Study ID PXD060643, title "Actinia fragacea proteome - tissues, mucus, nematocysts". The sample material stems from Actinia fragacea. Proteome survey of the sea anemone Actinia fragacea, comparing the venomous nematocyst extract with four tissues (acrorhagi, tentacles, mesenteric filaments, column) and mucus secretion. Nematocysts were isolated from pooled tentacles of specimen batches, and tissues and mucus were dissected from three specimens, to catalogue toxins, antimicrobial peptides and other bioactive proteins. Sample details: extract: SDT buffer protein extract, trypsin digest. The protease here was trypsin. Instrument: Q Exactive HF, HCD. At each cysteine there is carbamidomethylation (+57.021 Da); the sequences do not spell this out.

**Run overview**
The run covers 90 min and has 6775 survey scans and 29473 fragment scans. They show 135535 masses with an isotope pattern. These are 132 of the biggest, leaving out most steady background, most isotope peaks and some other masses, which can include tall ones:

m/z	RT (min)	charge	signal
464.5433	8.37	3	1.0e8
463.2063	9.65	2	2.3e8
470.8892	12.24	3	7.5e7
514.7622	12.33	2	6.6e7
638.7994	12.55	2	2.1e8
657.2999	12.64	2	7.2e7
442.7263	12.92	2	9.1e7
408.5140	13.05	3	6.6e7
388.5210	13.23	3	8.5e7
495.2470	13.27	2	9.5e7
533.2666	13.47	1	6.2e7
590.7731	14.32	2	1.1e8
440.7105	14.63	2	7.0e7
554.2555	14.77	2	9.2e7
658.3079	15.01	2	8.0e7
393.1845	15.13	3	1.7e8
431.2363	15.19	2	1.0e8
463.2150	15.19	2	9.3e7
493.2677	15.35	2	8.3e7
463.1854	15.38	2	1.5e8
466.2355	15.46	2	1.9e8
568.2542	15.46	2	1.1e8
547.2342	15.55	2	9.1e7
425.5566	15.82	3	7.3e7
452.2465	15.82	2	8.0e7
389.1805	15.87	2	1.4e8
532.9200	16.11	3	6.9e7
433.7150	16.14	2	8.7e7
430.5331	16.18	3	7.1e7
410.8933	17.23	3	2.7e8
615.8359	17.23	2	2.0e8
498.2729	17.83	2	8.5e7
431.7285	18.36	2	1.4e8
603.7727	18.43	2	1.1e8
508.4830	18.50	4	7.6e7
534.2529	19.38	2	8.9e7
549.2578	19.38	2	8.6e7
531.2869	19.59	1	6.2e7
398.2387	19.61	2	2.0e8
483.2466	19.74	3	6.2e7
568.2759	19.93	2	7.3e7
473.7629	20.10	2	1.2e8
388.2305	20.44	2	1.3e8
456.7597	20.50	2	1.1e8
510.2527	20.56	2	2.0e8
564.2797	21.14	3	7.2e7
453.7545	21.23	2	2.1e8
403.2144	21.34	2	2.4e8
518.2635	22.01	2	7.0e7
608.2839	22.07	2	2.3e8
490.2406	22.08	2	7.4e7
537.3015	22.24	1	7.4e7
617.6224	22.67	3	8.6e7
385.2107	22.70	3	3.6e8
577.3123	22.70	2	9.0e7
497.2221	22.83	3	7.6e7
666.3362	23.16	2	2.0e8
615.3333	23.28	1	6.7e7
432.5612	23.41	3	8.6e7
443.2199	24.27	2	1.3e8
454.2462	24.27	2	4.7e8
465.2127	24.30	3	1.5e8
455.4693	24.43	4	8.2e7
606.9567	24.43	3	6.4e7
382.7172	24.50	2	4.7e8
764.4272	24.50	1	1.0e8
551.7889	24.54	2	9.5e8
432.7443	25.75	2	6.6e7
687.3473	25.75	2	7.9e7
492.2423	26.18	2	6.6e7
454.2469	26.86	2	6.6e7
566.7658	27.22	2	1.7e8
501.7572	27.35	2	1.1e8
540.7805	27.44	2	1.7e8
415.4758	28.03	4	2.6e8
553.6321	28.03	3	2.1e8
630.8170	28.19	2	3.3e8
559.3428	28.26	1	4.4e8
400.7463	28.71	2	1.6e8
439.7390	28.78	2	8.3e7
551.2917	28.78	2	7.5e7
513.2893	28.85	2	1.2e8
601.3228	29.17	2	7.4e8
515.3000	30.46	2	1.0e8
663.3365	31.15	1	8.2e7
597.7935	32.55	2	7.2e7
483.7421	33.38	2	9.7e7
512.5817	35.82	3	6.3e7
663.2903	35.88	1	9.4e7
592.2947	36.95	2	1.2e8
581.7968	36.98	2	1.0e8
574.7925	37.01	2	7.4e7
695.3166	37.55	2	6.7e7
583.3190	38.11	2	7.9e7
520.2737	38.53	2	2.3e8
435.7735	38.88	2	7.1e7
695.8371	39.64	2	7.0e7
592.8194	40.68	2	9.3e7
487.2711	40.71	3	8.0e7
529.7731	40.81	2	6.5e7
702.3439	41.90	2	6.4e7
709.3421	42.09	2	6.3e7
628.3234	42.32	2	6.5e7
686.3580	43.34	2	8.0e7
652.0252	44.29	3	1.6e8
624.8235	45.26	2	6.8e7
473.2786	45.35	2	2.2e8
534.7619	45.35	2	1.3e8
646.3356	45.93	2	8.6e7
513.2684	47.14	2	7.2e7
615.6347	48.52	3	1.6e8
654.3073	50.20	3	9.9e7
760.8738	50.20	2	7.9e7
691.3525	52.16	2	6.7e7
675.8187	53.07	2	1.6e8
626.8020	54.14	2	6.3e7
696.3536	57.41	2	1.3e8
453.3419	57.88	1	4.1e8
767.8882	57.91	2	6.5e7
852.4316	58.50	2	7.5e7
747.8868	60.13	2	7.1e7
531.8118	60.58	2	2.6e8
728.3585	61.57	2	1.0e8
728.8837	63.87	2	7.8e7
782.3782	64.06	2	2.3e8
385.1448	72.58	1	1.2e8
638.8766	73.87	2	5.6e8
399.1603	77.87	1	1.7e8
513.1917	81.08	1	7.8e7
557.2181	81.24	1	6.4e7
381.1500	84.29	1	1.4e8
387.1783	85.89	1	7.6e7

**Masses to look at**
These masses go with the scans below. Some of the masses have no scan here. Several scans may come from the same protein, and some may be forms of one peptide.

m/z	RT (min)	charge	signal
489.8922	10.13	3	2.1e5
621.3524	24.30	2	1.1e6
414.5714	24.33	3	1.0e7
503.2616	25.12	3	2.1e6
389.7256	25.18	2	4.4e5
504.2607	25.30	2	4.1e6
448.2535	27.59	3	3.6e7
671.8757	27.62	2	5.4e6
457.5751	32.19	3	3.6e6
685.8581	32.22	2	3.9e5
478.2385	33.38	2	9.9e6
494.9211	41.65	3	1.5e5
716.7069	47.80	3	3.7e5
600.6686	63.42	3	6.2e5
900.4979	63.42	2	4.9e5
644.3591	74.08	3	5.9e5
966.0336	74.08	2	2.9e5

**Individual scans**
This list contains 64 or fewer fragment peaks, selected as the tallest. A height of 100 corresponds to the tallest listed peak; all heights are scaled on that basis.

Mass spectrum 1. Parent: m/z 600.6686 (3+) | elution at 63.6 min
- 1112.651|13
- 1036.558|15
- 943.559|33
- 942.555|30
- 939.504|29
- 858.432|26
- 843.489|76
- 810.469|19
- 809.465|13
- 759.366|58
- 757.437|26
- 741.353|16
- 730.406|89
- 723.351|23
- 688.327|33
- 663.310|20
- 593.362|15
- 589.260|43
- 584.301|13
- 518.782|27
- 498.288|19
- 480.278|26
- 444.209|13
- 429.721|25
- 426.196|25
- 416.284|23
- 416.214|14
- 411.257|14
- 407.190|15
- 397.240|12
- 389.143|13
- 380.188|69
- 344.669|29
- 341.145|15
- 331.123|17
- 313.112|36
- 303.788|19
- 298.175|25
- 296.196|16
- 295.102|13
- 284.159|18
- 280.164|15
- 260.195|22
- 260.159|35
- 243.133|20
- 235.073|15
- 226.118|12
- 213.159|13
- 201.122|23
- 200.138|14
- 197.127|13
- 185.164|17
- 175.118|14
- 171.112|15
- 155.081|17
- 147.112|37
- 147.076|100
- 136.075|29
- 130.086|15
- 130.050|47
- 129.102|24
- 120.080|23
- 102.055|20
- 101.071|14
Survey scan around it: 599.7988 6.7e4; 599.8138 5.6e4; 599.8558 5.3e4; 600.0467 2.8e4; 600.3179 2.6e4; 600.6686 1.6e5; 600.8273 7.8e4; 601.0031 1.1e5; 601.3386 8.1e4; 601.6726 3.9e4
Candidate: M(ox)STGPVVAVVLEGQGVIK
Posterior probability: 98%
Protein: Nucleoside diphosphate kinase (LOC116296968, A0A6P8I8H1, Actinia tenebrosa)
Fragment ions: 101.07 Imm-Q; 102.06 Imm-E; 129.10 y1-H2O; 130.09 y1-NH3; 147.11 y1; 235.07 b2; 260.20 y2; 296.20 int(PVV); 416.28 y4; 426.20 b5-CH4SO; 589.26 b6; 688.33 b7; 730.41 y7; 741.35 b8-H2O; 759.37 b8; 843.49 y8; 858.43 b9; 942.56 y9; 943.56 y9 isotope; 1112.65 y11

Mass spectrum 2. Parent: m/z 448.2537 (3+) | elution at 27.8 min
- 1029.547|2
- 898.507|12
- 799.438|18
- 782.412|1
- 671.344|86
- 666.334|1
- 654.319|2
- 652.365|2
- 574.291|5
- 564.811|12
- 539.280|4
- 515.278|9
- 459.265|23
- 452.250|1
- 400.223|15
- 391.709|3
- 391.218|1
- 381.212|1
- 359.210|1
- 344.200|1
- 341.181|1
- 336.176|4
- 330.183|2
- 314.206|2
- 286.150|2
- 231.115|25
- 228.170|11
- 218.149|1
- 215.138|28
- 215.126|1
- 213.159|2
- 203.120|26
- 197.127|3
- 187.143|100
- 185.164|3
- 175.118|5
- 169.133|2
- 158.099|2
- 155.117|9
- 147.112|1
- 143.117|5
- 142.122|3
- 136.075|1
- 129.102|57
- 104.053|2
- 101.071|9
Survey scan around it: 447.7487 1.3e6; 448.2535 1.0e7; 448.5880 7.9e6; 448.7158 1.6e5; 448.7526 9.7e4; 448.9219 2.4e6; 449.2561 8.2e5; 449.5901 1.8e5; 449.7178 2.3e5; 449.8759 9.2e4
Candidate: TLVMVKPDGVQR
Posterior probability: 99%
Protein: Nucleoside diphosphate kinase (LOC116296968, A0A6P8I8H1, Actinia tenebrosa)
Fragment ions: 101.07 Imm-Q; 104.05 Imm-M; 175.12 y1; 185.16 int(LV-CO); 187.14 a2; 197.13 b2-H2O; 203.12 int(VM-CO); 213.16 int(LV); 215.14 b2; 228.17 int(VK); 231.12 int(VM); 286.15 y2-NH3; 314.21 b3; 330.18 int(VMV); 336.18 y6 2+; 341.18 int(KPD); 344.20 int(LVM); 359.21 int(MVK); 391.22 y7-H2O 2+; 391.71 y7-NH3 2+; 400.22 y7 2+; 459.27 y4; 515.28 y9 2+; 564.81 y10 2+; 574.29 y5; 654.32 y6-NH3; 671.34 y6; 782.41 y7-NH3; 799.44 y7; 898.51 y8; 1029.55 y9

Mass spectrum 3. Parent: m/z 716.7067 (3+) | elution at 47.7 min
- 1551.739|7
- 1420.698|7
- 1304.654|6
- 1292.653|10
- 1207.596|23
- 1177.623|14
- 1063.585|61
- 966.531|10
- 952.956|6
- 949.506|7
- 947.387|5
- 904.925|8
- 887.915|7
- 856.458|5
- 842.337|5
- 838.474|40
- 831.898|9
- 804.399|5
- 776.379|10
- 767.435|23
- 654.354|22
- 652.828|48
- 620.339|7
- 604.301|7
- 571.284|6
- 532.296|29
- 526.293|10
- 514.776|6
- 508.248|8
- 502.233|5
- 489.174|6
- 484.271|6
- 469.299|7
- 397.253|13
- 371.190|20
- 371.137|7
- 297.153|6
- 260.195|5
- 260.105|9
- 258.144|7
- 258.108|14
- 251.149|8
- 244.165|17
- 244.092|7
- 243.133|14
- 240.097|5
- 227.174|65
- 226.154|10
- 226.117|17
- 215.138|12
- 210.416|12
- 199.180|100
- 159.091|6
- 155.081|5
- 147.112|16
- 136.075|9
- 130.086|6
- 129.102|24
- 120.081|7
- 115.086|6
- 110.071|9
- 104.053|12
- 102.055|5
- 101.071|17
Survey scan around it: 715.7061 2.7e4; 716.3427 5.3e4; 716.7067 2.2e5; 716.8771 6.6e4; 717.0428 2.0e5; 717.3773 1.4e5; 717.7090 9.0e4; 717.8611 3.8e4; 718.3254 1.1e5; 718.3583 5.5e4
Candidate: IIIEQMQDNPQAIQEHLK
Posterior probability: 99%
Protein: Stress-induced-phosphoprotein 1 (LOC116296946, A0A6P8I070, Actinia tenebrosa)
Fragment ions: 101.07 Imm-Q; 102.06 Imm-E; 104.05 Imm-M; 110.07 Imm-H; 129.10 y1-H2O; 130.09 y1-NH3; 147.11 y1; 199.18 a2; 215.14 int(IE-CO); 226.12 int(PQ); 227.17 b2; 240.10 int(EQ-H2O); 243.13 int(IE); 244.09 int(QD); 251.15 int(HL); 258.11 int(EQ); 260.11 int(QM); 260.20 y2; 297.15 int(PQA); 371.19 int(IEQ); 397.25 y3; 469.30 b4; 484.27 int(IIEQ); 489.17 int(MQDN); 502.23 int(IEQM); 508.25 int(IQEH); 526.29 y4; 532.30 y9 2+; 654.35 y5; 767.44 y6; 776.38 y13 2+; 831.90 y14-NH3 2+; 838.47 y7; 856.46 b7; 904.93 y15 2+; 949.51 y8-NH3; 952.96 y16-NH3 2+; 966.53 y8; 1063.59 y9; 1177.62 y10; 1292.65 y11; 1420.70 y12; 1551.74 y13

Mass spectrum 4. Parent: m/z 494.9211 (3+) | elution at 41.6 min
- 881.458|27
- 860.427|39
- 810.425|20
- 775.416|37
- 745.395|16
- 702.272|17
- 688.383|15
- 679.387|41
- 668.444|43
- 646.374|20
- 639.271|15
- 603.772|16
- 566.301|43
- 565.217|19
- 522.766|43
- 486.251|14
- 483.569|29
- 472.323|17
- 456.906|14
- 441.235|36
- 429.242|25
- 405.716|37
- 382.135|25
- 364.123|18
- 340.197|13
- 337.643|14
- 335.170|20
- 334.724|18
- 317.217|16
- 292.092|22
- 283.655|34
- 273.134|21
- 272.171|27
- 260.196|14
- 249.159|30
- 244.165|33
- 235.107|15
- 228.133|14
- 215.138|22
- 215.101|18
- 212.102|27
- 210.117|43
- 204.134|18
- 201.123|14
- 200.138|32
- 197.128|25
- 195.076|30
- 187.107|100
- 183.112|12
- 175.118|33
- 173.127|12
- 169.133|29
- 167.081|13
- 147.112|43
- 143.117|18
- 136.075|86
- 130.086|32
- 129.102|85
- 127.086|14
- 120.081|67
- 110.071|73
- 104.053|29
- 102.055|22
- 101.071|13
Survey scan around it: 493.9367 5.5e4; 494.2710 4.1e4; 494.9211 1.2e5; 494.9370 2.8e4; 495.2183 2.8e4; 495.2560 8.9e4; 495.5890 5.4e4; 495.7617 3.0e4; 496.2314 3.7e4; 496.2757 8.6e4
Candidate: NPNLYAMLHANPK
Posterior probability: 99%
Protein: Stress-induced-phosphoprotein 1 (LOC116296946, A0A6P8I070, Actinia tenebrosa)
Fragment ions: 104.05 Imm-M; 110.07 Imm-H; 129.10 y1-H2O; 130.09 y1-NH3; 136.08 Imm-Y; 147.11 y1; 195.08 b2-NH3; 212.10 b2; 244.17 y2; 283.66 y5 2+; 340.20 y6 2+; 405.72 y7 2+; 429.24 y4; 441.24 y8 2+; 456.91 y12 3+; 522.77 y9 2+; 566.30 y5; 679.39 y6; 810.43 y7; 881.46 y8

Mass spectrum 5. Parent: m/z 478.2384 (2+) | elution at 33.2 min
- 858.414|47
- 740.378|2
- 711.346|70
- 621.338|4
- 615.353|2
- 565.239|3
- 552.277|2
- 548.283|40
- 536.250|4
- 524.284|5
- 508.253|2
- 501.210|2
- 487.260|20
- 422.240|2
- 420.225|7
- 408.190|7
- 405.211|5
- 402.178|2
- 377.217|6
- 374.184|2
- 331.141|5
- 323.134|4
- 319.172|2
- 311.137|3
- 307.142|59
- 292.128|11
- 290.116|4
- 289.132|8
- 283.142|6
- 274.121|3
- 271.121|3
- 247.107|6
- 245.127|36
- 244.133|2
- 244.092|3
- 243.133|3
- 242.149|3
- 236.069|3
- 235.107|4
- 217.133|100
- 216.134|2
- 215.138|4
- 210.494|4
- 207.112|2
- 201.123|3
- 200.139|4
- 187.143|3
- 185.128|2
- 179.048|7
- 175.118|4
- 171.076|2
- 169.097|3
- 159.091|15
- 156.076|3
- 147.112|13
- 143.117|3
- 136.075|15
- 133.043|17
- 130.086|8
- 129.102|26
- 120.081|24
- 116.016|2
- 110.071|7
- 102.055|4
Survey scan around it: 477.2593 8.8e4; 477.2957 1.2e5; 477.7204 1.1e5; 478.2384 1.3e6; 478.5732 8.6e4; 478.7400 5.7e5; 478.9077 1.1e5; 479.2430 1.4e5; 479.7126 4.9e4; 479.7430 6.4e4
Candidate: PFYAGLCK
Posterior probability: 99%
Protein: Nucleoside diphosphate kinase (LOC116296968, A0A6P8I8H1, Actinia tenebrosa)
Fragment ions: 120.08 Imm-F; 129.10 y1-H2O; 130.09 y1-NH3; 133.04 Imm-C(cam); 136.08 Imm-Y; 147.11 y1; 207.11 int(YA-CO); 217.13 a2; 235.11 int(YA); 242.15 int(AGL); 245.13 b2; 274.12 int(LC); 283.14 int(FY-CO); 289.13 y2-H2O; 290.12 y2-NH3; 292.13 int(YAG); 307.14 y2; 311.14 int(FY); 331.14 int(GLC); 402.18 int(AGLC); 405.21 int(YAGL); 408.19 b3; 420.23 y3; 508.25 a5; 536.25 b5; 548.28 y5; 711.35 y6; 858.41 y7

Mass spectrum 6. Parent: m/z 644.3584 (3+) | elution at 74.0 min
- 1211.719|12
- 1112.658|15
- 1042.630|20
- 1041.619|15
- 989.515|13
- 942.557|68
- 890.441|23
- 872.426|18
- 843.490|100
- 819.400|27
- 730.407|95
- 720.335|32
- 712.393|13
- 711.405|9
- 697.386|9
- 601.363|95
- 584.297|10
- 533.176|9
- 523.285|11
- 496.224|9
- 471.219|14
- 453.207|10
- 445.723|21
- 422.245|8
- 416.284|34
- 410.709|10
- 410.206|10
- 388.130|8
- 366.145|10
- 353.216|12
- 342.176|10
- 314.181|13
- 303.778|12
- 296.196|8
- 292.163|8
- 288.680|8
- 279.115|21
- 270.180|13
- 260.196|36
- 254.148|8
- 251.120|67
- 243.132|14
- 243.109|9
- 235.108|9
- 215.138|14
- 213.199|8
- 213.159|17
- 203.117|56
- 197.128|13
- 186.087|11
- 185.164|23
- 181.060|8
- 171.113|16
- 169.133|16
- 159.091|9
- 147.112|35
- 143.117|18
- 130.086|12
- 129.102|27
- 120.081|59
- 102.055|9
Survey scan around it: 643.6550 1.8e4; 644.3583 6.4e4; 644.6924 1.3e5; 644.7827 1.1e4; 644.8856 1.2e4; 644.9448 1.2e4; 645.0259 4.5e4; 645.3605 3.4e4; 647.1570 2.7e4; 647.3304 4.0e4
Compared with scan 1, this peptide measures about 131.07 Da heavier. Shared peaks include that scan's y1, y2, y4, y7, y8, y9 and y11. Moved by the same mass: that scan's b2 to 366.15 (b3 here), b6 to 720.34 (b7 here), b7 to 819.40 (b8 here), b8 to 890.44 (b9 here), b9 to 989.52 (b10 here).
Candidate: FMSTGPVVAVVLEGQGVIK
Posterior probability: 99%
Protein: Nucleoside diphosphate kinase (LOC116296968, A0A6P8I8H1, Actinia tenebrosa)
Fragment ions: 102.06 Imm-E; 120.08 Imm-F; 129.10 y1-H2O; 130.09 y1-NH3; 143.12 int(VA-CO); 147.11 y1; 169.13 int(PV-CO); 171.11 int(VA); 185.16 int(VL-CO); 186.09 int(GQ); 197.13 int(PV); 213.16 int(VL); 215.14 int(LE-CO); 243.11 int(GQG); 243.13 int(LE); 251.12 a2; 254.15 int(GPV); 260.20 y2; 270.18 int(VVA); 279.12 b2; 296.20 int(PVV); 342.18 int(GQGV); 353.22 int(GPVV); 366.15 b3; 416.28 y4; 422.25 y8 2+; 601.36 y6; 712.39 y7-H2O; 720.34 b7; 730.41 y7; 819.40 b8; 843.49 y8; 872.43 b9-H2O; 890.44 b9; 942.56 y9; 989.52 b10; 1041.62 y10; 1042.63 y10 isotope; 1112.66 y11; 1211.72 y12

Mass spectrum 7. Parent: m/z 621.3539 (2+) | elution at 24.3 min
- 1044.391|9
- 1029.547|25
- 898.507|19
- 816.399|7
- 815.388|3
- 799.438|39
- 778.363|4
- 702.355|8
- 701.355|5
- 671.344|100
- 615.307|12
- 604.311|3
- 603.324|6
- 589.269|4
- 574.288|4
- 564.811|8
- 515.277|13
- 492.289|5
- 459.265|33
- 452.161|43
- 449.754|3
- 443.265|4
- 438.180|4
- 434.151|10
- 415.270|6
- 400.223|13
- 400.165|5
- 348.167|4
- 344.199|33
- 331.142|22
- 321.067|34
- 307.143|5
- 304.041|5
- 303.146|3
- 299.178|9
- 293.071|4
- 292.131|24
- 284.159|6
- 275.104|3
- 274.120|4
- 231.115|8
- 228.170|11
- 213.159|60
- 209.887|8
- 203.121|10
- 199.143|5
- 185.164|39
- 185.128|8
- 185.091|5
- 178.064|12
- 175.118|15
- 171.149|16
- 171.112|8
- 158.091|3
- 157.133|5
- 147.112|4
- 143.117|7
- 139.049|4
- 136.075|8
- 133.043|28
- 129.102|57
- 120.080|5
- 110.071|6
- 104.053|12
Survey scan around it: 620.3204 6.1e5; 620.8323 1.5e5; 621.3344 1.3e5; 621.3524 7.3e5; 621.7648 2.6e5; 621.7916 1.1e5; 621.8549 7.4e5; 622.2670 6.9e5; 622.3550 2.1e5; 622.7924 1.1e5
Relative to scan 2, the neutral mass is about 101.05 Da lighter. Recurring here: that scan's y5, y6, y7, y7 2+, y8, y9, y9 2+ and y10 2+. Shifted by that mass: that scan's b3 to 213.16 (b2 here).
Candidate: LVMVKPDGVQR
Posterior probability: 99%
Protein: Nucleoside diphosphate kinase (LOC116296968, A0A6P8I8H1, Actinia tenebrosa)
Fragment ions: 104.05 Imm-M; 158.09 y1-NH3; 175.12 y1; 185.16 a2; 203.12 int(VM-CO); 213.16 b2; 228.17 int(VK); 231.12 int(VM); 344.20 b3; 400.22 y7 2+; 415.27 a4; 443.27 b4; 449.75 y8 2+; 459.27 y4; 515.28 y9 2+; 564.81 y10 2+; 574.29 y5; 671.34 y6; 799.44 y7; 898.51 y8; 1029.55 y9

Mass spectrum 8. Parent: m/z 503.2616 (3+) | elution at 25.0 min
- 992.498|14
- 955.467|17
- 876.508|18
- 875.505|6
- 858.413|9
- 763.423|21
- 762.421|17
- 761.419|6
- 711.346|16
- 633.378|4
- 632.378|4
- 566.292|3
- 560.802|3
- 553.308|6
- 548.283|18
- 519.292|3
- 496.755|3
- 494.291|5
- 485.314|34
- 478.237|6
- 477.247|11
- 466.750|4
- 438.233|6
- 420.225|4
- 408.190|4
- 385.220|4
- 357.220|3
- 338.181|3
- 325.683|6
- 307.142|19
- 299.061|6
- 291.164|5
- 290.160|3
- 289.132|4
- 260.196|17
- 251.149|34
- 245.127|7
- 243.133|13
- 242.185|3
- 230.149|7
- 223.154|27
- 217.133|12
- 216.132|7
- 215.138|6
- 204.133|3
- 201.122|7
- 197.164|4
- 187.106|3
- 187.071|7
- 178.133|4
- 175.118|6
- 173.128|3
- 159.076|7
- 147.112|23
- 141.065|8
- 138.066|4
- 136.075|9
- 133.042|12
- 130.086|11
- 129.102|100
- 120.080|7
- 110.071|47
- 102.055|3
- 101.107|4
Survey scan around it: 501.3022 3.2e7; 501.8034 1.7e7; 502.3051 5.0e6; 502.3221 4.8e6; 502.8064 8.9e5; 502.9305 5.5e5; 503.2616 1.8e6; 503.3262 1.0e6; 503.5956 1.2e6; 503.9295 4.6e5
Against scan 5, this peptide measures about 552.30 Da heavier. Shared peaks include scan 5's y1, y2, y3, y5, y6 and y7.
Candidate: HLSSKPFYAGLCK
Posterior probability: 99%
Protein: Nucleoside diphosphate kinase (LOC116296968, A0A6P8I8H1, Actinia tenebrosa)
Fragment ions: 101.11 Imm-K; 110.07 Imm-H; 120.08 Imm-F; 129.10 y1-H2O; 130.09 y1-NH3; 133.04 Imm-C(cam); 136.08 Imm-Y; 147.11 y1; 223.15 a2; 251.15 b2; 289.13 y2-H2O; 307.14 y2; 325.68 b6 2+; 338.18 b3; 408.19 int(PFY); 420.23 y3; 477.25 y4; 478.24 y8 2+; 548.28 y5; 553.31 b5; 711.35 y6; 858.41 y7; 955.47 y8

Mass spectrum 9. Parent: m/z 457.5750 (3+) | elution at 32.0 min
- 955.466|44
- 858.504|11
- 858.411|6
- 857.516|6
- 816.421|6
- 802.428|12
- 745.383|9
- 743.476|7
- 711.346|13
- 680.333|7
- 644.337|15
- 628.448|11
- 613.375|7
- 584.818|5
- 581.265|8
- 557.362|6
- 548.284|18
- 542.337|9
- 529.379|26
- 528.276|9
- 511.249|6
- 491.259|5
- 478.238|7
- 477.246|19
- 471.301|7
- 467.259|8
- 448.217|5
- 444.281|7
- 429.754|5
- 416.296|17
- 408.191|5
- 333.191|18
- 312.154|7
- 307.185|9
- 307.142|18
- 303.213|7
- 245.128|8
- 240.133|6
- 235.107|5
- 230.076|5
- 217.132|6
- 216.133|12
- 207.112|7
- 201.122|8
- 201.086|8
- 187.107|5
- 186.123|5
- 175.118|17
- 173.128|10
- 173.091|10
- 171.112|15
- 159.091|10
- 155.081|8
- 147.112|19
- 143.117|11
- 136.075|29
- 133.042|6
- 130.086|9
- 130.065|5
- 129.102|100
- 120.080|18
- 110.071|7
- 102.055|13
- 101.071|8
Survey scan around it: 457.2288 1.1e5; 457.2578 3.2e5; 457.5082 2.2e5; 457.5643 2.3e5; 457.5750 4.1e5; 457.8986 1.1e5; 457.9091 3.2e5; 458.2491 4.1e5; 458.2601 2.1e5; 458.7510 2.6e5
Relative to scan 8, the neutral mass is about 137.06 Da lighter. Shared peaks include scan 8's y1, y2, y4, y5, y6, y7, y8 and y8 2+. Moved by the same mass: scan 8's b3 to 201.12 (b2 here).
Candidate: LSSKPFYAGLCK
Posterior probability: 99%
Protein: Nucleoside diphosphate kinase (LOC116296968, A0A6P8I8H1, Actinia tenebrosa)
Fragment ions: 120.08 Imm-F; 129.10 y1-H2O; 130.09 y1-NH3; 133.04 Imm-C(cam); 136.08 Imm-Y; 147.11 y1; 173.13 a2; 201.12 b2; 307.14 y2; 408.19 int(PFY); 477.25 y4; 478.24 y8 2+; 548.28 y5; 711.35 y6; 858.41 y7; 955.47 y8

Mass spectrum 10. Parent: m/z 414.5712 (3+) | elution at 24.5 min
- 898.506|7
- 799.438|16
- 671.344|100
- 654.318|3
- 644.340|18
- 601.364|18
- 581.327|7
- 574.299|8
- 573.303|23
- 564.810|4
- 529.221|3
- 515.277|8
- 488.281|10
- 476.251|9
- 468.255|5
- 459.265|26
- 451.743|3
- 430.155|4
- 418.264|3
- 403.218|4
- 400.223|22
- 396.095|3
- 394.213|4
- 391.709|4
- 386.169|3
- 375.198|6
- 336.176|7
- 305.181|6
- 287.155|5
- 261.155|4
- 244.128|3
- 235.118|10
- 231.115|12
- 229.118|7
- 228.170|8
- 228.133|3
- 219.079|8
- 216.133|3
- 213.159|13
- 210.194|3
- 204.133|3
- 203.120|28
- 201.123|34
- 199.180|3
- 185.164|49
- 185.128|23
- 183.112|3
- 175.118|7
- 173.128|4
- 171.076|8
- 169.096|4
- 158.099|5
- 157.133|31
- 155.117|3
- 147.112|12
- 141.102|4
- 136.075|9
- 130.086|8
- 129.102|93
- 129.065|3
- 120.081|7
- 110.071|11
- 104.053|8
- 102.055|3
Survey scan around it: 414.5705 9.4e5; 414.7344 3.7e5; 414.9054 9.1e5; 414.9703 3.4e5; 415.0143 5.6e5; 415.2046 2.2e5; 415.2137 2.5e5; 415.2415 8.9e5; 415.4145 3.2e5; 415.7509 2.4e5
Same neutral mass as scan 7, in a different charge state and at about the same time. The peaks in common include that scan's y1, y4, y6, y7, y7 2+, y8, y9 2+ and y10 2+.
Candidate: LVMVKPDGVQR
Posterior probability: 99%
Protein: Nucleoside diphosphate kinase (LOC116296968, A0A6P8I8H1, Actinia tenebrosa)
Fragment ions: 104.05 Imm-M; 175.12 y1; 185.16 a2; 213.16 b2; 336.18 y6 2+; 391.71 y7-NH3 2+; 400.22 y7 2+; 459.27 y4; 515.28 y9 2+; 564.81 y10 2+; 654.32 y6-NH3; 671.34 y6; 799.44 y7; 898.51 y8

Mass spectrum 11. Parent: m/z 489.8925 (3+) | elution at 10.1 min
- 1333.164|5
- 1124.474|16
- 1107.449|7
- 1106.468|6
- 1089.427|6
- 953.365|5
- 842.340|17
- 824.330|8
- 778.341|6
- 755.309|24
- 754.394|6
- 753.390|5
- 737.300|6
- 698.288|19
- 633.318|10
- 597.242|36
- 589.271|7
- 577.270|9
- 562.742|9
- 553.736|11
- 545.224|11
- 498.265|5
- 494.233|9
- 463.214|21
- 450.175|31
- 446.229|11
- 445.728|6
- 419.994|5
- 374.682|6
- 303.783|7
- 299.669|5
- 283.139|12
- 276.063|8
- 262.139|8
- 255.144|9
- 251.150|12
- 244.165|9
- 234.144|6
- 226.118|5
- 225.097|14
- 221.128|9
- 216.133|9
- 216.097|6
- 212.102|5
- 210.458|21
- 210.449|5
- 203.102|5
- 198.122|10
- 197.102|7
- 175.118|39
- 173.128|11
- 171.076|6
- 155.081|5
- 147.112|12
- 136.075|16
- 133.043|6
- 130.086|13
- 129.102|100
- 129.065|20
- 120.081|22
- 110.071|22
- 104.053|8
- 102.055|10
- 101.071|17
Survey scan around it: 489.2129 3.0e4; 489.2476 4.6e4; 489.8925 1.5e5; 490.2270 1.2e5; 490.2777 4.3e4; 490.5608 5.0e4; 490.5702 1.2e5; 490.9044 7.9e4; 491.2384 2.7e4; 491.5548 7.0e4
Candidate: AGSKPGQSGTFCDR
Posterior probability: 99%
Protein: Dickkopf-related protein 3-like (LOC116298078, A0A6P8I128, Actinia tenebrosa)
Fragment ions: 101.07 a2; 120.08 Imm-F; 129.07 b2; 133.04 Imm-C(cam); 175.12 y1; 216.10 b3; 221.13 b5 2+; 283.14 int(PGQ); 450.18 y3; 498.27 b6; 553.74 y10-H2O 2+; 562.74 y10 2+; 597.24 y4; 698.29 y5; 737.30 y6-H2O; 755.31 y6; 824.33 y7-H2O; 842.34 y7; 953.37 y8-NH3; 1106.47 y10-H2O; 1107.45 y10-NH3; 1124.47 y10

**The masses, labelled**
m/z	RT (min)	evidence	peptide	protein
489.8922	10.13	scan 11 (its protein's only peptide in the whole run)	AGSKPGQSGTFCDR	Dickkopf-related protein 3-like (A0A6P8I128) (rests on one peptide)
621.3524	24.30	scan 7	LVMVKPDGVQR	Nucleoside diphosphate kinase (A0A6P8I8H1)
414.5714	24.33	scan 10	LVMVKPDGVQR	Nucleoside diphosphate kinase (A0A6P8I8H1)
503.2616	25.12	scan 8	HLSSKPFYAGLCK	Nucleoside diphosphate kinase (A0A6P8I8H1)
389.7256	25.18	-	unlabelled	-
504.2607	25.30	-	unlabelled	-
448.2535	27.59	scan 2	TLVMVKPDGVQR	Nucleoside diphosphate kinase (A0A6P8I8H1)
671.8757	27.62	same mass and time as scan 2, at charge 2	TLVMVKPDGVQR	Nucleoside diphosphate kinase (A0A6P8I8H1)
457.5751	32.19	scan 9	LSSKPFYAGLCK	Nucleoside diphosphate kinase (A0A6P8I8H1)
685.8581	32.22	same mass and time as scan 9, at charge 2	LSSKPFYAGLCK	Nucleoside diphosphate kinase (A0A6P8I8H1)
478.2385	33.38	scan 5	PFYAGLCK	Nucleoside diphosphate kinase (A0A6P8I8H1)
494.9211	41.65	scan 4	NPNLYAMLHANPK	Stress-induced-phosphoprotein 1 (A0A6P8I070)
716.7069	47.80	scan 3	IIIEQMQDNPQAIQEHLK	Stress-induced-phosphoprotein 1 (A0A6P8I070)
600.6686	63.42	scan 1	M(ox)STGPVVAVVLEGQGVIK	Nucleoside diphosphate kinase (A0A6P8I8H1)
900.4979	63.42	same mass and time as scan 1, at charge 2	M(ox)STGPVVAVVLEGQGVIK	Nucleoside diphosphate kinase (A0A6P8I8H1)
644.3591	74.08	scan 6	FMSTGPVVAVVLEGQGVIK	Nucleoside diphosphate kinase (A0A6P8I8H1)
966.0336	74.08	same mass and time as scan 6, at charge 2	FMSTGPVVAVVLEGQGVIK	Nucleoside diphosphate kinase (A0A6P8I8H1)

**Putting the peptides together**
- Scans 1, 2, 5, 6, 7, 8, 9 and 10: 7 peptides of Nucleoside diphosphate kinase (LOC116296968, A0A6P8I8H1, Actinia tenebrosa). These scans cover residues 8-19 and 55-86 of its 151 residues.
- Scans 3 and 4: 2 peptides of Stress-induced-phosphoprotein 1 (LOC116296946, A0A6P8I070, Actinia tenebrosa). These scans cover residues 132-144 and 515-532 of its 552 residues.